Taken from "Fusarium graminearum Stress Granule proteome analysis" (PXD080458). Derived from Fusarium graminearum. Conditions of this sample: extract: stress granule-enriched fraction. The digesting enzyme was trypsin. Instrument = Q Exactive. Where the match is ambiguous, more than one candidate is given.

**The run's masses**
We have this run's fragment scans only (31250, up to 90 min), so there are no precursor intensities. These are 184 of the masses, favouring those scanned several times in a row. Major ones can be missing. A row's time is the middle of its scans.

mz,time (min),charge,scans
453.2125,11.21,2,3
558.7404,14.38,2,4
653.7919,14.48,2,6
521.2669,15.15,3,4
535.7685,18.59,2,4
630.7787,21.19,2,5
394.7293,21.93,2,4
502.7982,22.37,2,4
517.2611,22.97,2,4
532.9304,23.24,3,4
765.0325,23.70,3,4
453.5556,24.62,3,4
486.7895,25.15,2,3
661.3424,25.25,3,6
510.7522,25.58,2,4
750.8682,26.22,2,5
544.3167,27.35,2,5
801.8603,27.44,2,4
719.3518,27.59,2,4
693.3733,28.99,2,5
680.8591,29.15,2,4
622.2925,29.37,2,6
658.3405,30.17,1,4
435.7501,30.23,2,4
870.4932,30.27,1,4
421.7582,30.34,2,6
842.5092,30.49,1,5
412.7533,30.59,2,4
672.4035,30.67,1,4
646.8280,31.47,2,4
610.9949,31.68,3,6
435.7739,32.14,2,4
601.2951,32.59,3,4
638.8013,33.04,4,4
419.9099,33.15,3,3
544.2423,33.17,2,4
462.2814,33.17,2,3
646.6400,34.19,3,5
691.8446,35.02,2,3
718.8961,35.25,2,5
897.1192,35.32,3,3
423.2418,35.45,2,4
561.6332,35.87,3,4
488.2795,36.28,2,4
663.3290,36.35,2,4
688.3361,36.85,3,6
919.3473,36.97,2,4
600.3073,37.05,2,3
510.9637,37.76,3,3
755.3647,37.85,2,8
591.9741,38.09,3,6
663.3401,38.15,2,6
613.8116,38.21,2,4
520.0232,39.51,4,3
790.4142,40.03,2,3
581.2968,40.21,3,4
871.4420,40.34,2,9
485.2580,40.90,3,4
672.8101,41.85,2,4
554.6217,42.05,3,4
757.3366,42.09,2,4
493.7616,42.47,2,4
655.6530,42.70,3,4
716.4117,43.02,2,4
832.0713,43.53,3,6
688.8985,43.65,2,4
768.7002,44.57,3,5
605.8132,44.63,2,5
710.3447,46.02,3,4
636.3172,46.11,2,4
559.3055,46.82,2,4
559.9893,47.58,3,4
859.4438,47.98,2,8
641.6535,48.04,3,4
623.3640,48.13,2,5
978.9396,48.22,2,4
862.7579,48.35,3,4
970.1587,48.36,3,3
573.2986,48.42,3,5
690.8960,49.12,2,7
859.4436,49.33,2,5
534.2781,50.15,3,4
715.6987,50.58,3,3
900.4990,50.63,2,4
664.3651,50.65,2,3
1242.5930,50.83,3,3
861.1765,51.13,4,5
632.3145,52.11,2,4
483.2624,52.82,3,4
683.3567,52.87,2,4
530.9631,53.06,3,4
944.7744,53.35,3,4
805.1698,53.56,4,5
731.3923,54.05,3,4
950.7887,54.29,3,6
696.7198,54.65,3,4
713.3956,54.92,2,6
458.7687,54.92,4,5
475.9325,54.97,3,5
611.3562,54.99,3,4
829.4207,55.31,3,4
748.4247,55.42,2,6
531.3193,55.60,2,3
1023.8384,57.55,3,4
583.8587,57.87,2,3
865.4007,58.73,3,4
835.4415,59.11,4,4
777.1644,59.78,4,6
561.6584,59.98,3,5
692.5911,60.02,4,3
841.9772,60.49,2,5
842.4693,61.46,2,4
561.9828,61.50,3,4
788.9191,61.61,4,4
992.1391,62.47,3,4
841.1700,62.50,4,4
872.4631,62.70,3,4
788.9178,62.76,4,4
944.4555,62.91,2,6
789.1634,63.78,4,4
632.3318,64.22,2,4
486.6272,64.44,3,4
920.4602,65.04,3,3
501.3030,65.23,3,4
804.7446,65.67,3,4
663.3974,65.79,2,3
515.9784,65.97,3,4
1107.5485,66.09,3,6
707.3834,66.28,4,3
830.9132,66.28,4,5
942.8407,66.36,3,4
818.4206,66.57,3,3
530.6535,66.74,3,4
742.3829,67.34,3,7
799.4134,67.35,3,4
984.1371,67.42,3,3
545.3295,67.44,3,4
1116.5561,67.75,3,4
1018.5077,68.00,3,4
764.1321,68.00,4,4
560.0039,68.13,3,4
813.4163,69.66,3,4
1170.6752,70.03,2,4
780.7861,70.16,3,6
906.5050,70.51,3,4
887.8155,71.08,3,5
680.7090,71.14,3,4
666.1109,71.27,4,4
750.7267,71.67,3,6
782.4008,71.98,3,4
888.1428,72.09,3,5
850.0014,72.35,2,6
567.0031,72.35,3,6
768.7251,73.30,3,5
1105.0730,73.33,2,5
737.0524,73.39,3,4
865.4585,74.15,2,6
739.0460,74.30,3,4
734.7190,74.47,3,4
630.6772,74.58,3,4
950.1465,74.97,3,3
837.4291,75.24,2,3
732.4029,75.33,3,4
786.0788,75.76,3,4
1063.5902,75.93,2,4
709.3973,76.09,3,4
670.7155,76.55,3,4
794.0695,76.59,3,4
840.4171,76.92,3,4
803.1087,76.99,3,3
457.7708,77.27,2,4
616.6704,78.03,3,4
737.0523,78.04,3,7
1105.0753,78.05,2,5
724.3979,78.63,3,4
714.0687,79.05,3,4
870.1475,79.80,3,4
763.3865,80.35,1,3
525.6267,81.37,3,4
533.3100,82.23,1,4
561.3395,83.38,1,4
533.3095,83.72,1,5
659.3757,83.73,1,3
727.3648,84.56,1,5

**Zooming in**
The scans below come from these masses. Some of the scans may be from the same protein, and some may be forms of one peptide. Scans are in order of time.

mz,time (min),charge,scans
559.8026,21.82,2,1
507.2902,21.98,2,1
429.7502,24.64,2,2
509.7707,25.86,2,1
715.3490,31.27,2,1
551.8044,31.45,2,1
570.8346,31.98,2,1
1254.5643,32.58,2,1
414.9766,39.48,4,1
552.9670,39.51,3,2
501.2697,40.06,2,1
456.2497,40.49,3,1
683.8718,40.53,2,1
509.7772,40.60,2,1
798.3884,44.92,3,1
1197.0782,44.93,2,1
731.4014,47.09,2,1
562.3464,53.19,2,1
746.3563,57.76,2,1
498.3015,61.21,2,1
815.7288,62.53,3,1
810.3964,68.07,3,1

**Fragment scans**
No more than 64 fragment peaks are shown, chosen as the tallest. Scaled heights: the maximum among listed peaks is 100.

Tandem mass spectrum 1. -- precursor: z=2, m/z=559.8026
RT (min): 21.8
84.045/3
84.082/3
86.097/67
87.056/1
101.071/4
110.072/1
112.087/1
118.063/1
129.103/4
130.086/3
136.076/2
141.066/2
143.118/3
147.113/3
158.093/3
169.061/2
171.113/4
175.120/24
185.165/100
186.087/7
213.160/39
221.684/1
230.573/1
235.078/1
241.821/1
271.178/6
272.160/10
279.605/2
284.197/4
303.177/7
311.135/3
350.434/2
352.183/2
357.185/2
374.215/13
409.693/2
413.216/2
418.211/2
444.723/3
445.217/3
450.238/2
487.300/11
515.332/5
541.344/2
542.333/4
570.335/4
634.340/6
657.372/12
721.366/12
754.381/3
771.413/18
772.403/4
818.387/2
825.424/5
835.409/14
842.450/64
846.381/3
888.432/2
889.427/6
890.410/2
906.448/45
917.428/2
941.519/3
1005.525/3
Labelled peaks: y1 +R (175.120); y2 +Q (303.177); y3 +A (374.215); y4 +L (487.300); y5 +M[+15.9949] (634.340); y6 +S (721.366); y7 +N (835.409); y7++ (418.211); y8 +A (906.448); y9 +V (1005.525); b2 +LV (213.160); b3 +A (284.197); y1-NH3 (158.093); y3-NH3 (357.185); y5-CH4SO (570.335); y6-CH4SO (657.372); y6-H2O++ (352.183); y7-CH4SO (771.413); y7-NH3 (818.387); y7-NH3++ (409.693); y8-CH4SO (842.450); y8-H2O (888.432); y8-NH3 (889.427); y8-H2O++ (444.723); y8-NH3++ (445.217); y9-CH4SO (941.519); a2 (185.165); internal-VA-CO (143.118); internal-VA (171.113); internal-AN (186.087); imm. Q-NH3 (84.045); imm. L/I (86.097); imm. N (87.056); imm. Q (101.071); imm. R-NH3 (112.087)
Rank 1: LVANSM[+15.9949]LAQR 99%
Source protein: UDP-glucose 6-dehydrogenase (FUG_LOCUS72710, A0A2H3GBE5, Gibberella zeae)

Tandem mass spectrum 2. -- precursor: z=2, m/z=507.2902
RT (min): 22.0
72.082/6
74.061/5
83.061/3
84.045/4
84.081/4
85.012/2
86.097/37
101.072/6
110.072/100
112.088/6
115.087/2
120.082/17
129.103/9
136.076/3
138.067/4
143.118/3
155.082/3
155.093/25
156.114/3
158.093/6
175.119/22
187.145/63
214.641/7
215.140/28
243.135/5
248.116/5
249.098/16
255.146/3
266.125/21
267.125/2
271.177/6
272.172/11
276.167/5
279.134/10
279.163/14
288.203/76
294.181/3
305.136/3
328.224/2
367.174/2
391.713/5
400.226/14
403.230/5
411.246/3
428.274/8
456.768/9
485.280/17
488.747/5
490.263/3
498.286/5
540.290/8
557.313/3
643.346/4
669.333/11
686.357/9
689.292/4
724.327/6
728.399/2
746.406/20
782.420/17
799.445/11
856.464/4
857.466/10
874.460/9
Labelled peaks: y1 +R (175.119); y2 +P (272.172); y3 +R (428.274); y4 +E (557.313); y4++ (279.163); y5 +E (686.357); y6 +L (799.445); y6++ (400.226); y7++ +L (456.768); b2 +TL (215.140); b3 +L (328.224); y1-NH3 (158.093); y2-NH3 (255.146); y3-NH3 (411.246); y4-NH3 (540.290); y5-NH3 (669.333); y6-NH3 (782.420); y6-NH3++ (391.713); a1 (74.061); a2 (187.145); parent-H2O++ (498.286); imm. E-H2O (84.045); imm. L/I (86.097); imm. R-NH3 (112.088)
Rank 1: TLLEERPR 99%
Source protein: UDP-glucose 6-dehydrogenase (FUG_LOCUS72710, A0A2H3GBE5, Gibberella zeae)
Further peaks fit a co-eluting peptide: HQTLEDLR (2+, m/z 506.26): b2 (266.125); y2 (288.203); b3 (367.174); y3 (403.230); b6 (724.327); y6 (746.406); y7 (874.460)

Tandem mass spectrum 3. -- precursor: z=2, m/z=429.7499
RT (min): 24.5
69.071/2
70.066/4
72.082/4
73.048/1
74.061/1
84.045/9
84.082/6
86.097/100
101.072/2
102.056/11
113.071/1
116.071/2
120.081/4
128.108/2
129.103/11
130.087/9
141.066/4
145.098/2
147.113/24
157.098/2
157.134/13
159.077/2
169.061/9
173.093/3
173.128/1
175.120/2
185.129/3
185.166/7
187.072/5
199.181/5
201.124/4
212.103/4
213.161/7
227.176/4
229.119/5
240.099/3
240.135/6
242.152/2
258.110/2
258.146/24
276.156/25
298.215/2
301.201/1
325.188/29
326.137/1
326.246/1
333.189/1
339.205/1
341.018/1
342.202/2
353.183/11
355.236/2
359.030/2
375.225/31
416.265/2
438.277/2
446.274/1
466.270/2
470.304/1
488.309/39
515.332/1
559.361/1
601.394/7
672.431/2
Labelled peaks: y1 +K (147.113); y2 +E (276.156); y3 +V (375.225); y4 +I (488.309); y5 +I (601.394); y5++ (301.201); y6 +A (672.431); b2 +EG (187.072); b3 +A (258.110); y1-H2O (129.103); y1-NH3 (130.087); y2-H2O (258.146); y4-H2O (470.304); b2-H2O (169.061); b3-H2O (240.099); b4-H2O (353.183); b5-H2O (466.270); a1 (102.056); a2 (159.077); internal-AI-CO (157.134); internal-AI (185.129); internal-IV-CO (185.166); internal-II-CO (199.181); internal-VE-CO (201.124); internal-IV (213.161); internal-II (227.176); internal-VE (229.119); internal-GAI (242.152); internal-AII (298.215); internal-IIV (326.246); internal-IVE (342.202); internal-GAII (355.236); imm. V (72.082); imm. E-H2O (84.045); imm. K-NH3 (84.082); imm. L/I (86.097)
Rank 1: EGAIIVEK 99%
Source protein: UDP-glucose 6-dehydrogenase (FUG_LOCUS72710, A0A2H3GBE5, Gibberella zeae)

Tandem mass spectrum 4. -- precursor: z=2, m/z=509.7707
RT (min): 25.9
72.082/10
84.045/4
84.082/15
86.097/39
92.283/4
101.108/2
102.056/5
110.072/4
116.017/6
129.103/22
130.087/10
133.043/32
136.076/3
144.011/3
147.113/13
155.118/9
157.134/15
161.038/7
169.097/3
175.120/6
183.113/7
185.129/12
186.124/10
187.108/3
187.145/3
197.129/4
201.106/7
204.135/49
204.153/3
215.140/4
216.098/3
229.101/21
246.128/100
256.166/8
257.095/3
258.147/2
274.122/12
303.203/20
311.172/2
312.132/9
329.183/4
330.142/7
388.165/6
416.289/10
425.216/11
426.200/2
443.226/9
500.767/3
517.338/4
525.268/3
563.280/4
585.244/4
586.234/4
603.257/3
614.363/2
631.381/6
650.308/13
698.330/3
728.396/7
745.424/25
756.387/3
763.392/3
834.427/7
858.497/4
Labelled peaks: y1 +K (147.113); y2 +G (204.135); y3 +V (303.203); y4 +L (416.289); y5 +T (517.338); y6 +N (631.381); y7 +N (745.424); y8 +L (858.497); b2 +C[+57.0215]L (274.122); b3 +N (388.165); b5 +NT (603.257); y1-H2O (129.103); y1-NH3 (130.087); y2-H2O (186.124); y2-NH3 (187.108); y7-NH3 (728.396); b5-H2O (585.244); b5-NH3 (586.234); b6-H2O (698.330); a1 (133.043); a2 (246.128); parent-H2O++ (500.767); internal-TL-CO (187.145); internal-TL-H2O (197.129); internal-TL (215.140); internal-NT (216.098); internal-NTL-H2O (311.172); internal-NNT-H2O (312.132); internal-NTL (329.183); internal-NNT (330.142); internal-LNNT (443.226); imm. V (72.082); imm. K-NH3 (84.082); imm. L/I (86.097); imm. K (101.108)
Rank 1: C[+57.0215]LNNTLVGK 99%
Source protein: UDP-glucose 6-dehydrogenase (FUG_LOCUS72710, A0A2H3GBE5, Gibberella zeae)

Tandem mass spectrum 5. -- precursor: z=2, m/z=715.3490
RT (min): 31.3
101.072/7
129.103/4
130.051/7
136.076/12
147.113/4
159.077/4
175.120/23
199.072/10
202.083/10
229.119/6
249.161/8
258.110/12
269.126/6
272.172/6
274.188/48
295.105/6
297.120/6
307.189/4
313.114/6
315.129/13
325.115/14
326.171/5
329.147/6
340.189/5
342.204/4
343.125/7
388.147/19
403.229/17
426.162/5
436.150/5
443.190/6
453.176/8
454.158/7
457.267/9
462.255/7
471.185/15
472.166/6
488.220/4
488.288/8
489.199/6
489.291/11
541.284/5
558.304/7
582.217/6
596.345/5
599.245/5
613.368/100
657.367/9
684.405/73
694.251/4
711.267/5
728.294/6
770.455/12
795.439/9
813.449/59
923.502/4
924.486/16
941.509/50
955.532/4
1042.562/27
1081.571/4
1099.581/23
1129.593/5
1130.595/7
Labelled peaks: y1 +R (175.120); y2 +V (274.188); y3 +E (403.229); y5 +PI (613.368); y6 +A (684.405); y7 +E (813.449); y8 +Q (941.509); y9 +T (1042.562); y10 +G (1099.581); b1 +[+42.0106]-S (130.051); b4 +SNG (388.147); b5 +T (489.199); y5-NH3 (596.345); y7-H2O (795.439); y8-H2O (923.502); y8-NH3 (924.486); y8-H2O++ (462.255); y10-H2O (1081.571); y10-H2O++ (541.284); b2-H2O (199.072); b3-H2O (313.114); b5-H2O (471.185); b5-NH3 (472.166); b6-H2O (599.245); b7-H2O (728.294); internal-GT (159.077); internal-SN (202.083); internal-EV (229.119); internal-QE (258.110); internal-QEA (329.147); internal-PIE (340.189); internal-IEV (342.204); imm. Q (101.072)
Rank 1: [+42.0106]-SSNGTQEAPIEVR 99%
Source protein: UDP-glucose 6-dehydrogenase (FUG_LOCUS72710, A0A2H3GBE5, Gibberella zeae)

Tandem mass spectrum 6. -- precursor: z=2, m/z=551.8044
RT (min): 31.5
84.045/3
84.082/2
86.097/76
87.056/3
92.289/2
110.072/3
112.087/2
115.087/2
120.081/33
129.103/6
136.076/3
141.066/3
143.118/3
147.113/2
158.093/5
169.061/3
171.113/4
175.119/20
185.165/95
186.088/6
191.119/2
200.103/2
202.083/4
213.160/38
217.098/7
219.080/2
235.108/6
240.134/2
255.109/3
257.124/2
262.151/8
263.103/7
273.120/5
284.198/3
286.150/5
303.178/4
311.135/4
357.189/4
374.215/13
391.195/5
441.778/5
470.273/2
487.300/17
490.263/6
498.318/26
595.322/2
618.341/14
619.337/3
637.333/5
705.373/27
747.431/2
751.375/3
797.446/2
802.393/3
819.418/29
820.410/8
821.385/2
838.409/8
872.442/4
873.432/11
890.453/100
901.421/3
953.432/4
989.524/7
Compared with scan 1, this peptide measures about 16.00 Da lighter. Shared peaks include scan 1's b2, b3, y1, y2, y3 and y4. Moved by the same mass: that scan's y5 to 618.341, y6 to 705.373, y7 to 819.418, y8 to 890.453, y9 to 989.524.
Labelled peaks: y1 +R (175.119); y2 +Q (303.178); y3 +A (374.215); y4 +L (487.300); y5 +M (618.341); y6 +S (705.373); y7 +N (819.418); y8 +A (890.453); y9 +V (989.524); b2 +LV (213.160); b3 +A (284.198); y1-NH3 (158.093); y2-NH3 (286.150); y3-NH3 (357.189); y4-NH3 (470.273); y7-NH3 (802.393); y8-H2O (872.442); y8-NH3 (873.432); a2 (185.165); internal-VA-CO (143.118); internal-VA (171.113); internal-AN (186.088); internal-AQ (200.103); internal-NS (202.083); internal-SM (219.080); internal-ANS-H2O (255.109); internal-ANS (273.120); imm. Q-NH3 (84.045); imm. L/I (86.097); imm. N (87.056); imm. R-NH3 (112.087)
Rank 1: LVANSMLAQR 99%
Source protein: UDP-glucose 6-dehydrogenase (FUG_LOCUS72710, A0A2H3GBE5, Gibberella zeae)

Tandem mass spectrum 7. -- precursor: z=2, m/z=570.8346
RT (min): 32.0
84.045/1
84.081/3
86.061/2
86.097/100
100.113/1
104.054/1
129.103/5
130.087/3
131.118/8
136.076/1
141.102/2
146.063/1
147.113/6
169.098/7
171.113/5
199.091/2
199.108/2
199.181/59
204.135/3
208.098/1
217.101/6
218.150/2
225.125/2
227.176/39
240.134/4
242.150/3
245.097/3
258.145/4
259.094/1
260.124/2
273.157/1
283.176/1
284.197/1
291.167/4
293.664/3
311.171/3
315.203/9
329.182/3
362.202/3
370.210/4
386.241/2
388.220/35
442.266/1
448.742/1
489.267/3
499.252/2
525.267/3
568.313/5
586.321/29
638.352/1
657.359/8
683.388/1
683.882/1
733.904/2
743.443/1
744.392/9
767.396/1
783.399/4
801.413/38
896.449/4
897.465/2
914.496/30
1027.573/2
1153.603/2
Labelled peaks: y1 +K (147.113); y2 +G (204.135); y3 +S (291.167); y4 +P (388.220); y5 +T (489.267); y6 +P (586.321); y6++ (293.664); y7 +A (657.359); y7++ (329.182); y8 +S (744.392); y9 +G (801.413); y10 +I (914.496); y11 +L (1027.573); b2 +IL (227.176); y1-H2O (129.103); y1-NH3 (130.087); y3-H2O (273.157); y4-H2O (370.210); y6-H2O (568.313); y9-H2O (783.399); y10-NH3 (897.465); y10-H2O++ (448.742); a2 (199.181); internal-AP-CO (141.102); internal-AP (169.098); internal-IG (171.113); internal-PT (199.108); internal-IGS-H2O (240.134); internal-IGS (258.145); internal-LIG (284.197); imm. K-NH3 (84.081); imm. L/I (86.097)
Rank 1: ILIGSAPTPSGK 99%
Source protein: UDP-glucose 6-dehydrogenase (FUG_LOCUS72710, A0A2H3GBE5, Gibberella zeae)

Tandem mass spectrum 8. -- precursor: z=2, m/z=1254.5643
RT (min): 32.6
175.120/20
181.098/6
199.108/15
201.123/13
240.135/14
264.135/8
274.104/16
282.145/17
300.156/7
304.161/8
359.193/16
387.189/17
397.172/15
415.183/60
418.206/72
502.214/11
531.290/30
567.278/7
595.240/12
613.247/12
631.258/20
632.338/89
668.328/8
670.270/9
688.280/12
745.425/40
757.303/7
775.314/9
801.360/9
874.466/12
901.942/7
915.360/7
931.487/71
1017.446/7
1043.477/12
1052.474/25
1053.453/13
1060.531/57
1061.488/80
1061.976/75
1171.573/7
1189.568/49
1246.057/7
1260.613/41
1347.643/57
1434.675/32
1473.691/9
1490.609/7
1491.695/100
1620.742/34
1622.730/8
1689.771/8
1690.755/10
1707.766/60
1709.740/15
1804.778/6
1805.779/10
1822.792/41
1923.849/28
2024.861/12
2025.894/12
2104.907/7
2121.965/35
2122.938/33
Labelled peaks: y1 +R (175.120); y2 +E (304.161); y3 +N (418.206); y4 +I (531.290); y5 +T (632.338); y6 +I (745.425); y7 +E (874.466); y8 +G (931.487); y9 +E (1060.531); y10 +E (1189.568); y11 +A (1260.613); y12 +S (1347.643); y13 +S (1434.675); y14 +G (1491.695); y15 +E (1620.742); y16 +S (1707.766); y17 +D (1822.792); y18 +T (1923.849); y20 +PT (2121.965); y20++ (1061.488); b2 +IS (201.123); b4 +GE (387.189); b8 (801.360); b10 +SE (1017.446); y10-H2O (1171.573); y14-H2O (1473.691); y16-H2O (1689.771); y16-NH3 (1690.755); y17-H2O (1804.778); y17-NH3 (1805.779); y20-NH3 (2104.907); y20-H2O++ (1052.474); b3-H2O (240.135); b6-H2O (567.278); b7-H2O (668.328); a4 (359.193); parent-NH3++ (1246.057); internal-PT-H2O (181.098); internal-PT (199.108); internal-SGE (274.104); internal-PTT-H2O (282.145); internal-PTT (300.156); internal-PTTD (415.183); internal-PTTDS (502.214); internal-PTTDSE (631.258)
Rank 1: ISGEPTTDSEGSSAEEGEITINER 99%
Source protein: UDP-glucose 6-dehydrogenase (FUG_LOCUS72710, A0A2H3GBE5, Gibberella zeae)

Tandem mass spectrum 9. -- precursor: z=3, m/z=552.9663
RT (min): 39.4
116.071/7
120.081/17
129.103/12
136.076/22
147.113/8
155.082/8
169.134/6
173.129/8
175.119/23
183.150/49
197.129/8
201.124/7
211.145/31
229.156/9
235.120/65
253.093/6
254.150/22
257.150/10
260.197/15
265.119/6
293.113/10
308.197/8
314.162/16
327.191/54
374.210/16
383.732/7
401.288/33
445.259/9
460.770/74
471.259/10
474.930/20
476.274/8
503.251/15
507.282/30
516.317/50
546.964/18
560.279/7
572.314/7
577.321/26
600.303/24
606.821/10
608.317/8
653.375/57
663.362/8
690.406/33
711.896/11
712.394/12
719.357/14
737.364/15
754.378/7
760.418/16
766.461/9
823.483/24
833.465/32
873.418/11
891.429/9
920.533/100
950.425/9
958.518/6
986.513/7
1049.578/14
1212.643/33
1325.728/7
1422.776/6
Labelled peaks: y1 +R (175.119); y3 +II (401.288); y4 +D (516.317); y5 +H (653.375); y5++ (327.191); y6 +L (766.461); y6++ (383.732); y7 +G (823.483); y8 +P (920.533); y8++ (460.770); y9 +E (1049.578); y10 +Y (1212.643); y10++ (606.821); y11 +I (1325.728); y11++ (663.362); y12 +P (1422.776); y12++ (711.896); y12+++ (474.930); y13++ +P (760.418); y13+++ (507.282); b2 +HP (235.120); b4 +PI (445.259); b5 +Y (608.317); b6 +E (737.364); b8 +PG (891.429); b3-H2O (314.162); b6-H2O (719.357); b8-H2O (873.418); b9-H2O (986.513); parent-H2O+++ (546.964); internal-PG (155.082); internal-PI-CO (183.150); internal-PI (211.145); internal-HD (253.093); internal-YE-CO (265.119); internal-YE (293.113); internal-PPI (308.197); internal-PIY (374.210); internal-PPIY (471.259); internal-PIYE (503.251); internal-PPIYE (600.303); imm. Y (136.076); y12++ 13C (712.394)
Rank 1: HPPIYEPGLHDIIR 99%
Source protein: UDP-glucose 6-dehydrogenase (FUG_LOCUS72710, A0A2H3GBE5, Gibberella zeae)

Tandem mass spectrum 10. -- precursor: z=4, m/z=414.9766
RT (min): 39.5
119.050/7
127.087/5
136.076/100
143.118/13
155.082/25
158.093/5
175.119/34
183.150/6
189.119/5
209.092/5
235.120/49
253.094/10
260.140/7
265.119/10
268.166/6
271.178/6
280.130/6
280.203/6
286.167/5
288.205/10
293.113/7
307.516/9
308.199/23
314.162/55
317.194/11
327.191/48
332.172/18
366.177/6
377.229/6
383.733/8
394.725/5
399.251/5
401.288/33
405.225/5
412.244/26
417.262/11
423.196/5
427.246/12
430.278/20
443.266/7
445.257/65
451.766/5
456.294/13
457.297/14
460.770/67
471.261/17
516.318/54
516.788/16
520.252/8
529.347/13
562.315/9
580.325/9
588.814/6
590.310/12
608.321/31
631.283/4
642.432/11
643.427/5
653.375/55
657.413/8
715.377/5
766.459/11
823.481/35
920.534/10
Same neutral mass as scan 9, in a different charge state and at about the same time. Recurring here: that scan's y4, y5, y5++, y6, y6++, y7, y8 and y8++.
Labelled peaks: y1 +R (175.119); y2 +I (288.205); y3 +I (401.288); y4 +D (516.318); y5 +H (653.375); y5++ (327.191); y6 +L (766.459); y6++ (383.733); y7 +G (823.481); y7++ (412.244); y8 +P (920.534); y8++ (460.770); y8+++ (307.516); b2 +HP (235.120); b3 +P (332.172); b4 +I (445.257); b5 +Y (608.321); y1-NH3 (158.093); y2-NH3 (271.178); y8-H2O++ (451.766); b3-H2O (314.162); b4-H2O (427.246); b5-H2O (590.310); a4 (417.262); a5 (580.325); internal-PG-CO (127.087); internal-PG (155.082); internal-HD (253.094); internal-YE-CO (265.119); internal-PGL (268.166); internal-YE (293.113); internal-PPI (308.199); internal-LHD (366.177); internal-PGLH (405.225); internal-GLHD (423.196); internal-PPIY (471.261); internal-PGLHD (520.252); imm. Y (136.076)
Rank 1: HPPIYEPGLHDIIR 99%
Source protein: UDP-glucose 6-dehydrogenase (FUG_LOCUS72710, A0A2H3GBE5, Gibberella zeae)

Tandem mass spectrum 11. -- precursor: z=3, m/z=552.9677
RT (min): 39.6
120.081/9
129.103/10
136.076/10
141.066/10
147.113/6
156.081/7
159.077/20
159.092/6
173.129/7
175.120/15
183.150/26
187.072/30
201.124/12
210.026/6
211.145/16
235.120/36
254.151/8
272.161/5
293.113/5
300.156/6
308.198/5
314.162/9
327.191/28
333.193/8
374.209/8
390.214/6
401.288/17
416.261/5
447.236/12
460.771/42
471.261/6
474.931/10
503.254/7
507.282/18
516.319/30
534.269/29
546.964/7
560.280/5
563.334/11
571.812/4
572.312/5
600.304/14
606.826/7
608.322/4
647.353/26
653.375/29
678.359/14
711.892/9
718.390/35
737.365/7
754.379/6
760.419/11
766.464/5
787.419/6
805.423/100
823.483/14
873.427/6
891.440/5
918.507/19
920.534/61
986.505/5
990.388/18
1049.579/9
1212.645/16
The same neutral mass as scan 10, in a different charge state and at about the same time. Recurring here: scan 10's y3, y4, y5, y5++, y6, y7, y8 and y8++.
Labelled peaks: y1 +R (175.120); y3 +II (401.288); y4 +D (516.319); y5 +H (653.375); y5++ (327.191); y6 +L (766.464); y7 +G (823.483); y8 +P (920.534); y8++ (460.771); y9 +E (1049.579); y10 +Y (1212.645); y10++ (606.826); y12++ +PI (711.892); y12+++ (474.931); y13++ +P (760.419); y13+++ (507.282); b2 +HP (235.120); b5 +PIY (608.322); b6 +E (737.365); b8 +PG (891.440); b3-H2O (314.162); b8-H2O (873.427); b9-H2O (986.505); parent-H2O+++ (546.964); internal-PI-CO (183.150); internal-PI (211.145); internal-YE (293.113); internal-PPI (308.198); internal-PIY (374.209); internal-PPIY (471.261); internal-PIYE (503.254); internal-PPIYE (600.304); imm. Y (136.076)
Rank 1: HPPIYEPGLHDIIR 99%
Source protein: UDP-glucose 6-dehydrogenase (FUG_LOCUS72710, A0A2H3GBE5, Gibberella zeae)

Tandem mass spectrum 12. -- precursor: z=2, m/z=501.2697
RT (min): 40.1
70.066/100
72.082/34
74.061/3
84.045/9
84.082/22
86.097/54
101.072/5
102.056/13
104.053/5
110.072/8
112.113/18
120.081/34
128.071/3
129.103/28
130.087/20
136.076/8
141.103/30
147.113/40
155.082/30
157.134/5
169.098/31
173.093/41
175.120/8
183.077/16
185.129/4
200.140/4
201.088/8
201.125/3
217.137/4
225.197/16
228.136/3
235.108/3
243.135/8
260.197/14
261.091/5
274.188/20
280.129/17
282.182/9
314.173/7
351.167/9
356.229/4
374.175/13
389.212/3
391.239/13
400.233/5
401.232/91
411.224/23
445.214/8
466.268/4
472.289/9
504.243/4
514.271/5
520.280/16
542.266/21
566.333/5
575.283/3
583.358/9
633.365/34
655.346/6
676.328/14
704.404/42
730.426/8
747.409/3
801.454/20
Labelled peaks: y1 +K (147.113); y2 +I (260.197); y3 +M (391.239); y4 +E (520.280); y5 +L (633.365); y6 +A (704.404); y7 +P (801.454); y7++ (401.232); b2 +EA (201.088); y1-H2O (129.103); y1-NH3 (130.087); b2-H2O (183.077); b3-H2O (280.129); b4-H2O (351.167); a1 (102.056); a2 (173.093); internal-AP-CO (141.103); internal-AL-CO (157.134); internal-AP (169.098); internal-AL (185.129); internal-LE (243.135); internal-EM (261.091); internal-PAL (282.182); internal-ALE (314.173); internal-LEM (374.175); internal-PALE (411.224); internal-ALEM (445.214); internal-PALEM (542.266); internal-PALEMI (655.346); imm. P (70.066); imm. E-H2O (84.045); imm. K-NH3 (84.082); imm. L/I (86.097); imm. M (104.053)
Rank 1: EAPALEMIK 99%
Source protein: UDP-glucose 6-dehydrogenase (FUG_LOCUS72710, A0A2H3GBE5, Gibberella zeae)

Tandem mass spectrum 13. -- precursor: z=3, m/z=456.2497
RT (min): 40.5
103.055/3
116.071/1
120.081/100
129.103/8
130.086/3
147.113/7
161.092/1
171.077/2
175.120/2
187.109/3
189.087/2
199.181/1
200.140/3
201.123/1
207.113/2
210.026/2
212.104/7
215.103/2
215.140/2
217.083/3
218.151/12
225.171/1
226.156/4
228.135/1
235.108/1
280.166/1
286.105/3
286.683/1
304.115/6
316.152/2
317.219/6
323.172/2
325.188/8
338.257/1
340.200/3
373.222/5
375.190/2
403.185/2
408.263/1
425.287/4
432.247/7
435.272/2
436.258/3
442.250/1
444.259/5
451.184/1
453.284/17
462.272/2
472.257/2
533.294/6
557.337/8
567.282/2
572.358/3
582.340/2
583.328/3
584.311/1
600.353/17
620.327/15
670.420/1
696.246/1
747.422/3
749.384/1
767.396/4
Labelled peaks: y1 +K (147.113); y2 +A (218.151); y3 +V (317.219); y4 +D (432.247); y5 +T (533.294); y6 +S (620.327); y7 +F (767.396); b2 +KP (226.156); b3 +N (340.200); b4 +L (453.284); b5 +F (600.353); b6 +F (747.422); y1-H2O (129.103); y1-NH3 (130.086); y2-H2O (200.140); y2-NH3 (201.123); y7-H2O (749.384); b3-NH3 (323.172); b4-H2O (435.272); b4-NH3 (436.258); b5-H2O (582.340); b5-NH3 (583.328); a4 (425.287); a5 (572.358); internal-ST-CO (161.092); internal-ST-H2O (171.077); internal-DV-CO (187.109); internal-ST (189.087); internal-FS-CO (207.113); internal-PN (212.104); internal-DV (215.103); internal-TD (217.083); internal-NL (228.135); internal-FS (235.108); internal-STD-H2O (286.105); internal-STD (304.115); internal-TDV (316.152); internal-PNL (325.188); internal-STDV (403.185); internal-FSTD (451.184); internal-PNLF (472.257); imm. F (120.081)
Rank 1: KPNLFFSTDVAK 99%
Source protein: UDP-glucose 6-dehydrogenase (FUG_LOCUS72710, A0A2H3GBE5, Gibberella zeae)

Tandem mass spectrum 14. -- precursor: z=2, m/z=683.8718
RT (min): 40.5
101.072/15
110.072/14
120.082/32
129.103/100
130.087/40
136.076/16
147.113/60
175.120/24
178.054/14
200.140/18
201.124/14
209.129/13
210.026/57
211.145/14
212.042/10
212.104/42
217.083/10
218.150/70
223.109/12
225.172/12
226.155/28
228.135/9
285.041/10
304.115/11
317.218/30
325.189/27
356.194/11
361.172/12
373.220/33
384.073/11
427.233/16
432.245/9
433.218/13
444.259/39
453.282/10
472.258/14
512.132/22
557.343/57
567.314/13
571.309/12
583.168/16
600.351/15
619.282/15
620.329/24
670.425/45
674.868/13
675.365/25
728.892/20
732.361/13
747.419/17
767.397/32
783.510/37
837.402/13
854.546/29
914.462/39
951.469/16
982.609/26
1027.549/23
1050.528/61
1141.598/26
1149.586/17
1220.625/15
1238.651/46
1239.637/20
The same neutral mass as scan 13, at another charge and at about the same time. The peaks in common include that scan's b5, b6, y1, y2, y3, y4, y6 and y7.
Labelled peaks: y1 +K (147.113); y2 +A (218.150); y3 +V (317.218); y4 +D (432.245); y6 +ST (620.329); y7 +F (767.397); y8 +F (914.462); y9 +L (1027.549); y10 +N (1141.598); y11 +P (1238.651); b2 +KP (226.155); b4 +NL (453.282); b5 +F (600.351); b6 +F (747.419); b9 +STD (1050.528); b10 +V (1149.586); b11 +A (1220.625); y1-H2O (129.103); y1-NH3 (130.087); y2-H2O (200.140); y2-NH3 (201.124); b2-NH3 (209.129); parent-H2O++ (674.868); parent-NH3++ (675.365); internal-PN (212.104); internal-TD (217.083); internal-NL (228.135); internal-STD (304.115); internal-PNL (325.189); internal-PNLF (472.258); imm. F (120.082)
Rank 1: KPNLFFSTDVAK 99%
Source protein: UDP-glucose 6-dehydrogenase (FUG_LOCUS72710, A0A2H3GBE5, Gibberella zeae)

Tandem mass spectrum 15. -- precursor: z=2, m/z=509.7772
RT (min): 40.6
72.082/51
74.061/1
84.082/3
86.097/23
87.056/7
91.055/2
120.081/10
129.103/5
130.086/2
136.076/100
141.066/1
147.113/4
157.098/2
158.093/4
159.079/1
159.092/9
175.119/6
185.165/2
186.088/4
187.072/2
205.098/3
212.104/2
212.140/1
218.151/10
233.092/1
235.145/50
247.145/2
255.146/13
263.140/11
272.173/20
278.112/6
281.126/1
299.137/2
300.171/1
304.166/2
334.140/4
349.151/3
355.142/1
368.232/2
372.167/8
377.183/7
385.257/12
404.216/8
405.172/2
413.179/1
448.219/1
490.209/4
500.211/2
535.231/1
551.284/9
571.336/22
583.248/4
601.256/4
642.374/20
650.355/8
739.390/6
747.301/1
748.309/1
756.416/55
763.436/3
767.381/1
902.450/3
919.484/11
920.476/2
Labelled peaks: y1 +R (175.119); y2 +P (272.173); y3 +I (385.257); y4 +W (571.336); y5 +A (642.374); y6 +N (756.416); y7 +Y (919.484); b2 +VY (263.140); b3 +N (377.183); b4 +A (448.219); y1-NH3 (158.093); y2-NH3 (255.146); y3-NH3 (368.232); y6-NH3 (739.390); y7-NH3 (902.450); a2 (235.145); internal-NA (186.088); internal-YN (278.112); internal-WI (300.171); internal-YNA (349.151); internal-NAW (372.167); internal-YNAW (535.231); imm. V (72.082); imm. L/I (86.097); imm. N (87.056); imm. Y (136.076); imm. W (159.092)
Rank 1: VYNAWIPR 99%
Source protein: UDP-glucose 6-dehydrogenase (FUG_LOCUS72710, A0A2H3GBE5, Gibberella zeae)

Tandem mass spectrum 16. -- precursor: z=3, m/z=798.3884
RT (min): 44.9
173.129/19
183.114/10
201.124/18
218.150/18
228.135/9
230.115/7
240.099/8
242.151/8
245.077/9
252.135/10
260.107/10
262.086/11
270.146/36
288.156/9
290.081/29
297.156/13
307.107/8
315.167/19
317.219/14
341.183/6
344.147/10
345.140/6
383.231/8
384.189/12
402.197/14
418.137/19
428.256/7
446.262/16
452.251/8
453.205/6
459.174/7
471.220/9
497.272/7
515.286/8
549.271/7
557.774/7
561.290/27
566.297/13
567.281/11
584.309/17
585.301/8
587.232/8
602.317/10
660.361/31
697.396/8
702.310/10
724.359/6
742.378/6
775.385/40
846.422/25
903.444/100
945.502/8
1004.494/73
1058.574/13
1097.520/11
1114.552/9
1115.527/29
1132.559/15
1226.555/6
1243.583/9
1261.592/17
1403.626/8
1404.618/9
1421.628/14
Labelled peaks: y2 +AK (218.150); y3 +V (317.219); y4 +E (446.262); y5 +D (561.290); y6 +V (660.361); y7 +D (775.385); y8 +A (846.422); y9 +G (903.444); y10 +T (1004.494); y13 +C[+57.0215]EQ (1421.628); b2 +IS (201.124); b3 +S (288.156); b5 +IN (515.286); b6 +S (602.317); y4-H2O (428.256); y11-H2O++ (557.774); y13-H2O (1403.626); y13-H2O++ (702.310); b2-H2O (183.114); b3-H2O (270.146); b4-H2O (383.231); b5-H2O (497.272); b6-H2O (584.309); b7-H2O (697.396); b11-H2O (1114.552); a2 (173.129); internal-IN (228.135); internal-QT (230.115); internal-DE (245.077); internal-VC[+57.0215] (260.107); internal-C[+57.0215]E-CO (262.086); internal-C[+57.0215]E (290.081); internal-SIN-H2O (297.156); internal-SIN (315.167); internal-VDE (344.147); internal-TGAD (345.140); internal-SSIN (402.197); internal-DVDE (459.174); y13-H2O 13C (1404.618)
Rank 1: ISSINSISAVC[+57.0215]EQTGADVDEVAK 99%
Source protein: UDP-glucose 6-dehydrogenase (FUG_LOCUS72710, A0A2H3GBE5, Gibberella zeae)

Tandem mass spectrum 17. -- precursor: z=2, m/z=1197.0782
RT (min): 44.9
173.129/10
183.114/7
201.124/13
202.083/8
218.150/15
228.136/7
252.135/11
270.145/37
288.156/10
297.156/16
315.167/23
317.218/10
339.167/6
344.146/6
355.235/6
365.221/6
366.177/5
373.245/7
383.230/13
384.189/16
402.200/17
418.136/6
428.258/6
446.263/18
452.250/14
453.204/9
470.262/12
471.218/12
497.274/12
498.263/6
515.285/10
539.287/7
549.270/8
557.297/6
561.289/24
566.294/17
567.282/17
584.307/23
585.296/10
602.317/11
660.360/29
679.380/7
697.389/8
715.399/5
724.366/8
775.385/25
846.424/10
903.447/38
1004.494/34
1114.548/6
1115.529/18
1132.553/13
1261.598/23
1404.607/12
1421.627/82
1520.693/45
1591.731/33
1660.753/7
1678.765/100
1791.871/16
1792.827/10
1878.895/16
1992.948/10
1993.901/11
The same neutral mass as scan 16, at another charge and at about the same time. Shared peaks include that scan's y4, y5, y6, y7, y8, y9, y10 and y13.
Labelled peaks: y2 +AK (218.150); y3 +V (317.218); y4 +E (446.263); y5 +D (561.289); y6 +V (660.360); y7 +D (775.385); y8 +A (846.424); y9 +G (903.447); y10 +T (1004.494); y13 +C[+57.0215]EQ (1421.627); y14 +V (1520.693); y15 +A (1591.731); y16 +S (1678.765); y18 +SI (1878.895); b2 +IS (201.124); b3 +S (288.156); b5 +IN (515.285); b6 +S (602.317); b7 +I (715.399); y13-NH3 (1404.607); y16-H2O (1660.753); b2-H2O (183.114); b3-H2O (270.145); b4-H2O (383.230); b5-H2O (497.274); b5-NH3 (498.263); b6-H2O (584.307); b7-H2O (697.389); a2 (173.129); internal-NS (202.083); internal-IN (228.136); internal-SIN-H2O (297.156); internal-SIN (315.167); internal-VDE (344.146); internal-SSIN (402.200)
Rank 1: ISSINSISAVC[+57.0215]EQTGADVDEVAK 99%
Source protein: UDP-glucose 6-dehydrogenase (FUG_LOCUS72710, A0A2H3GBE5, Gibberella zeae)

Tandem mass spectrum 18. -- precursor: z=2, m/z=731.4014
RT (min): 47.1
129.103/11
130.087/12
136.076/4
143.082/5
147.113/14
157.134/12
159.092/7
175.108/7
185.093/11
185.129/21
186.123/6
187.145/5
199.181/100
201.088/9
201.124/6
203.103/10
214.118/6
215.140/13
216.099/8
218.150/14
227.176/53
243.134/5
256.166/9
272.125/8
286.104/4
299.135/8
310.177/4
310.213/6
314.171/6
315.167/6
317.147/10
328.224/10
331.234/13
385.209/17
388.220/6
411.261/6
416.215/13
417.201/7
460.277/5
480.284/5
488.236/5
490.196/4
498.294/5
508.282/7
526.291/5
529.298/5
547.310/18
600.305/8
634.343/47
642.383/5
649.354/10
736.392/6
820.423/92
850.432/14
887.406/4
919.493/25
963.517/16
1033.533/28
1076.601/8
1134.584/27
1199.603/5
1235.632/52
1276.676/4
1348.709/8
Labelled peaks: y1 +K (147.113); y2 +A (218.150); y3 +L (331.234); y4 +E (460.277); y5 +S (547.310); y6 +S (634.343); y7 +W (820.423); y8 +V (919.493); y9 +N (1033.533); y10 +T (1134.584); y11 +T (1235.632); y12 +L (1348.709); b2 +IL (227.176); b3 +T (328.224); b6 +TNV (642.383); y1-H2O (129.103); y1-NH3 (130.087); y2-NH3 (201.124); y5-H2O (529.298); b3-H2O (310.213); b4-H2O (411.261); b5-NH3 (526.291); a2 (199.181); internal-LA-CO (157.134); internal-TT-CO (175.108); internal-TT-H2O (185.093); internal-LA (185.129); internal-NV-CO (186.123); internal-LT-CO (187.145); internal-TT (203.103); internal-NV (214.118); internal-LT (215.140); internal-TN (216.099); internal-EL (243.134); internal-TTN-H2O (299.135); internal-ELA (314.171); internal-TNV (315.167); internal-TTN (317.147); internal-TTNV (416.215); internal-SSEL (417.201); internal-WSSE (490.196); imm. W (159.092)
Rank 1: ILTTNVWSSELAK 99%
Source protein: UDP-glucose 6-dehydrogenase (FUG_LOCUS72710, A0A2H3GBE5, Gibberella zeae)

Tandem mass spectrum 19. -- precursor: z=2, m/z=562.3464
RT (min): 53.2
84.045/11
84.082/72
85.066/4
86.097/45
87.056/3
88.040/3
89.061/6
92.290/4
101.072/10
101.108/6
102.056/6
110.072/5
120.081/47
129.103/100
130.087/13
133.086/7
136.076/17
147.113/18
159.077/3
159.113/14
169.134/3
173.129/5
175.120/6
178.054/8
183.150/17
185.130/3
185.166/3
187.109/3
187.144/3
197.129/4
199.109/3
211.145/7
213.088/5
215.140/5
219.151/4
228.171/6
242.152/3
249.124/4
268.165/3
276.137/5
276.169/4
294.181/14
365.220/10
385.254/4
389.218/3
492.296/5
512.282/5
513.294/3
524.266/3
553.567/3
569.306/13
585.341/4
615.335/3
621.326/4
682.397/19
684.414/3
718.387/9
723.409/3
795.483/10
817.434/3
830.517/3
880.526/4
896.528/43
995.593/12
Labelled peaks: y1 +K (147.113); y2 +F (294.181); y3 +A (365.220); y4 +F (512.282); y5 +G (569.306); y6 +L (682.397); y7 +I (795.483); y8 +T (896.528); y9 +V (995.593); b2 +KV (228.171); b8 (830.517); y1-H2O (129.103); y1-NH3 (130.087); y2-H2O (276.169); b2-NH3 (211.145); a1 (101.108); internal-GFA (276.137); internal-LGFA (389.218); imm. K-NH3 (84.082); imm. L/I (86.097); imm. F (120.081)
Rank 1: KVTILGFAFK 99%
Source protein: UDP-glucose 6-dehydrogenase (FUG_LOCUS72710, A0A2H3GBE5, Gibberella zeae)

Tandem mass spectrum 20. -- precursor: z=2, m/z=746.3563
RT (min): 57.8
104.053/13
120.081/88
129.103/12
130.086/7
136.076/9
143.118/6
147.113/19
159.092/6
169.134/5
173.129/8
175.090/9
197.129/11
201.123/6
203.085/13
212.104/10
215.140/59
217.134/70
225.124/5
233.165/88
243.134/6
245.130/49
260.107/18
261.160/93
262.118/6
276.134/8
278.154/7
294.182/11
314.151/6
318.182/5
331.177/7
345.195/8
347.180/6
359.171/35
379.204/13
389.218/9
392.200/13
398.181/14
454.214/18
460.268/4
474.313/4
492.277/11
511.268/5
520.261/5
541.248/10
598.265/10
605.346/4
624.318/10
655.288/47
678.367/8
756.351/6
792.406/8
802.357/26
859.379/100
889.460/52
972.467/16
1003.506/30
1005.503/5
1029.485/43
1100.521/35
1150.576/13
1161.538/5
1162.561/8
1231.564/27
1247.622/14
Labelled peaks: y1 +K (147.113); y2 +F (294.182); y3 +C[+57.0215] (454.214); y4 +S (541.248); y5 +G (598.265); y6 +G (655.288); y7 +F (802.357); y8 +G (859.379); y9 +I (972.467); y10 +G (1029.485); y11 +A (1100.521); y12 +M (1231.564); b2 +FL (261.160); b3 +M (392.200); b5 +AG (520.261); y1-H2O (129.103); y1-NH3 (130.086); a2 (233.165); internal-MA-CO (175.090); internal-MA (203.085); internal-MAG (260.107); internal-GFG (262.118); internal-IGF (318.182); imm. M (104.053); imm. F (120.081)
Rank 1: FLMAGIGFGGSC[+57.0215]FK 99%
Source protein: UDP-glucose 6-dehydrogenase (FUG_LOCUS72710, A0A2H3GBE5, Gibberella zeae)

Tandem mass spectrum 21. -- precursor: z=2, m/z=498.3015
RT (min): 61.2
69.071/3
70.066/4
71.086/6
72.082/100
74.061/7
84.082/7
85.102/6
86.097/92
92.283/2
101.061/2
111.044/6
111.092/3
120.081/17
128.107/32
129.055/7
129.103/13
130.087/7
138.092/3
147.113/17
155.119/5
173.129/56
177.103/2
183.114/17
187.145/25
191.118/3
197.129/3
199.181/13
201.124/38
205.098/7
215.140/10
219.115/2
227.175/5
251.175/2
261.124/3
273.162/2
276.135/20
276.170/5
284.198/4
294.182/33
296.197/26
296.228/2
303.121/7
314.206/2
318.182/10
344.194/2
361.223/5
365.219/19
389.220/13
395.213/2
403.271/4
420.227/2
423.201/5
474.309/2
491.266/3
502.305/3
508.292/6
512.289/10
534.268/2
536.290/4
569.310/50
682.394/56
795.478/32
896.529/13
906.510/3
Against scan 19, this peptide measures about 128.09 Da lighter. The peaks in common include that scan's y1, y2, y3, y4, y5, y6, y7 and y8.
Labelled peaks: y1 +K (147.113); y2 +F (294.182); y3 +A (365.219); y4 +F (512.289); y5 +G (569.310); y6 +L (682.394); y7 +I (795.478); y8 +T (896.529); b2 +VT (201.124); b3 +I (314.206); y1-H2O (129.103); y1-NH3 (130.087); y2-H2O (276.170); b2-H2O (183.114); b3-H2O (296.197); a2 (173.129); internal-GF-CO (177.103); internal-TI-CO (187.145); internal-FA-CO (191.118); internal-TI-H2O (197.129); internal-IL-CO (199.181); internal-GF (205.098); internal-TI (215.140); internal-FA (219.115); internal-IL (227.175); internal-GFA (276.135); internal-ILG (284.198); internal-LGF (318.182); internal-LGFA (389.220); internal-GFAF (423.201); imm. V (72.082); imm. T (74.061); imm. K-NH3 (84.082); imm. L/I (86.097); imm. F (120.081)
Rank 1: VTILGFAFK 99%
Source protein: UDP-glucose 6-dehydrogenase (FUG_LOCUS72710, A0A2H3GBE5, Gibberella zeae)

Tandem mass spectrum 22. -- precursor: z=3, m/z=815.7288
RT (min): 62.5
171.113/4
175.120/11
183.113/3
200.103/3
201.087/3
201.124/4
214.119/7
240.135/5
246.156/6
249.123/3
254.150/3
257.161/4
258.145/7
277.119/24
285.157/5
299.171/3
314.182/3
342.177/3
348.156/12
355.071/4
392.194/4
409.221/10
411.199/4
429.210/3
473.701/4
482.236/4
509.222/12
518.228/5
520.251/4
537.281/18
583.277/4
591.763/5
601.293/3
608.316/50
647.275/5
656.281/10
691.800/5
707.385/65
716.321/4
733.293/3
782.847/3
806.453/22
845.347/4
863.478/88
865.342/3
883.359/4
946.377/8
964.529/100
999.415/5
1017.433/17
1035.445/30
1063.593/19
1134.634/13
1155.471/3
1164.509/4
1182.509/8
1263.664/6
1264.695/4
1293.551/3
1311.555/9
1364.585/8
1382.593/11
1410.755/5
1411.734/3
Labelled peaks: y1 +R (175.120); y2 +A (246.156); y3 +Y (409.221); y4 +Q (537.281); y5 +A (608.316); y6 +V (707.385); y7 +V (806.453); y8 +G (863.478); y9 +T (964.529); y10 +V (1063.593); y11 +A (1134.634); y12 +E (1263.664); y13 +F (1410.755); b3 +GVG (214.119); b4 +A (285.157); b5 +G (342.177); b6 +S (429.210); b8 +AT (601.293); b9 +D (716.321); b12 +M[+15.9949]TA (1035.445); b13 +F (1182.509); b14 +E (1311.555); b15 +A (1382.593); y3-NH3 (392.194); y4-NH3 (520.251); b6-H2O (411.199); b7-H2O (482.236); b10-H2O (845.347); b12-H2O (1017.433); b13-H2O (1164.509); b14-H2O (1293.551); b15-H2O (1364.585); a4 (257.161); a5 (314.182); internal-AV (171.113); internal-VT-H2O (183.113); internal-AQ (200.103); internal-EA (201.087); internal-VT (201.124); internal-VTG-H2O (240.135); internal-FE-CO (249.123); internal-VTG (258.145); internal-FE (277.119); internal-VAQ (299.171); internal-AFE (348.156)
Rank 1: GVGAGSATDM[+15.9949]TAFEAVTGVVAQYAR 99%
Source protein: UDP-glucose 6-dehydrogenase (FUG_LOCUS72710, A0A2H3GBE5, Gibberella zeae)

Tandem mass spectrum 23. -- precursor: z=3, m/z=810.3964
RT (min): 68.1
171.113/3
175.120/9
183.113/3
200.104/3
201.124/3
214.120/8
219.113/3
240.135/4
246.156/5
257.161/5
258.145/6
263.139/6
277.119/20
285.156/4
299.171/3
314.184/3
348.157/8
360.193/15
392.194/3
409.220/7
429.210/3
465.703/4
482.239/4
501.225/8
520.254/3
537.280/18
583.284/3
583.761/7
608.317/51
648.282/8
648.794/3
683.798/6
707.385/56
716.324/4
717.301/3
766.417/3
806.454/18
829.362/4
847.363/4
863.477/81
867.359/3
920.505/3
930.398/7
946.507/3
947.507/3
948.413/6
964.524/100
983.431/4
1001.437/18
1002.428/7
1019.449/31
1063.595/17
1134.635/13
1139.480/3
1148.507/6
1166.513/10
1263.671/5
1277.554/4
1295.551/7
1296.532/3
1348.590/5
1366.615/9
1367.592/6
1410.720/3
Relative to scan 22, this peptide measures about 16.00 Da lighter. The peaks in common include scan 22's y5, y6, y7, y8, y9, y10, y11 and y12. Shifted by that mass: that scan's b12 to 1019.449, b13 to 1166.513, b14 to 1295.551.
Labelled peaks: y1 +R (175.120); y2 +A (246.156); y3 +Y (409.220); y4 +Q (537.280); y5 +A (608.317); y6 +V (707.385); y7 +V (806.454); y8 +G (863.477); y9 +T (964.524); y10 +V (1063.595); y11 +A (1134.635); y12 +E (1263.671); b3 +GVG (214.120); b4 +A (285.156); b6 +GS (429.210); b9 +ATD (716.324); b10 +M (847.363); b11 +T (948.413); b12 +A (1019.449); b13 +F (1166.513); b14 +E (1295.551); y3-NH3 (392.194); y4-NH3 (520.254); y9-H2O (946.507); b7-H2O (482.239); b8-H2O (583.284); b11-H2O (930.398); b12-H2O (1001.437); b13-H2O (1148.507); b14-H2O (1277.554); b15-H2O (1348.590); a4 (257.161); internal-AV (171.113); internal-VT-H2O (183.113); internal-AQ (200.104); internal-VT (201.124); internal-AF (219.113); internal-VTG-H2O (240.135); internal-VTG (258.145); internal-FE (277.119); internal-VAQ (299.171); internal-AFE (348.157); y9-H2O 13C (947.507)
Rank 1: GVGAGSATDMTAFEAVTGVVAQYAR 99%
Source protein: UDP-glucose 6-dehydrogenase (FUG_LOCUS72710, A0A2H3GBE5, Gibberella zeae)

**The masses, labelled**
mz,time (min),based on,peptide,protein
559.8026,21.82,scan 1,LVANSM[+15.9949]LAQR,UDP-glucose 6-dehydrogenase (A0A2H3GBE5)
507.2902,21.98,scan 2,TLLEERPR,UDP-glucose 6-dehydrogenase (A0A2H3GBE5)
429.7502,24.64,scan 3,EGAIIVEK,UDP-glucose 6-dehydrogenase (A0A2H3GBE5)
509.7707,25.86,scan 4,C[+57.0215]LNNTLVGK,UDP-glucose 6-dehydrogenase (A0A2H3GBE5)
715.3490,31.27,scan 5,[+42.0106]-SSNGTQEAPIEVR,UDP-glucose 6-dehydrogenase (A0A2H3GBE5)
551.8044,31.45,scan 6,LVANSMLAQR,UDP-glucose 6-dehydrogenase (A0A2H3GBE5)
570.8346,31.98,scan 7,ILIGSAPTPSGK,UDP-glucose 6-dehydrogenase (A0A2H3GBE5)
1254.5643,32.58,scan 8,ISGEPTTDSEGSSAEEGEITINER,UDP-glucose 6-dehydrogenase (A0A2H3GBE5)
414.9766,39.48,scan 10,HPPIYEPGLHDIIR,UDP-glucose 6-dehydrogenase (A0A2H3GBE5)
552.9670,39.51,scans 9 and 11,HPPIYEPGLHDIIR,UDP-glucose 6-dehydrogenase (A0A2H3GBE5)
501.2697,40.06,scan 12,EAPALEMIK,UDP-glucose 6-dehydrogenase (A0A2H3GBE5)
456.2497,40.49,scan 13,KPNLFFSTDVAK,UDP-glucose 6-dehydrogenase (A0A2H3GBE5)
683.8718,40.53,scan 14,KPNLFFSTDVAK,UDP-glucose 6-dehydrogenase (A0A2H3GBE5)
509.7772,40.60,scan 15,VYNAWIPR,UDP-glucose 6-dehydrogenase (A0A2H3GBE5)
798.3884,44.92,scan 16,ISSINSISAVC[+57.0215]EQTGADVDEVAK,UDP-glucose 6-dehydrogenase (A0A2H3GBE5)
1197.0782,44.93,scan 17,ISSINSISAVC[+57.0215]EQTGADVDEVAK,UDP-glucose 6-dehydrogenase (A0A2H3GBE5)
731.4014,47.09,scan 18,ILTTNVWSSELAK,UDP-glucose 6-dehydrogenase (A0A2H3GBE5)
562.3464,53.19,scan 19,KVTILGFAFK,UDP-glucose 6-dehydrogenase (A0A2H3GBE5)
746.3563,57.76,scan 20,FLMAGIGFGGSC[+57.0215]FK,UDP-glucose 6-dehydrogenase (A0A2H3GBE5)
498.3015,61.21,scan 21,VTILGFAFK,UDP-glucose 6-dehydrogenase (A0A2H3GBE5)
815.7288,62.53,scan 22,GVGAGSATDM[+15.9949]TAFEAVTGVVAQYAR,UDP-glucose 6-dehydrogenase (A0A2H3GBE5)
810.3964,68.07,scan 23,GVGAGSATDMTAFEAVTGVVAQYAR,UDP-glucose 6-dehydrogenase (A0A2H3GBE5)

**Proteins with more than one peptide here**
- Scans 1, 2, 3, 4, 5, 6, 7, 8, 9, 10, 11, 12, 13, 14, 15, 16, 17, 18, 19, 20, 21, 22 and 23: 17 peptides of UDP-glucose 6-dehydrogenase (FUG_LOCUS72710, A0A2H3GBE5, Gibberella zeae). These scans cover residues 2-14, 58-71, 82-117, 137-169, 217-228, 237-244, 247-292, 304-317, 360-378 and 386-402 of its 604 residues.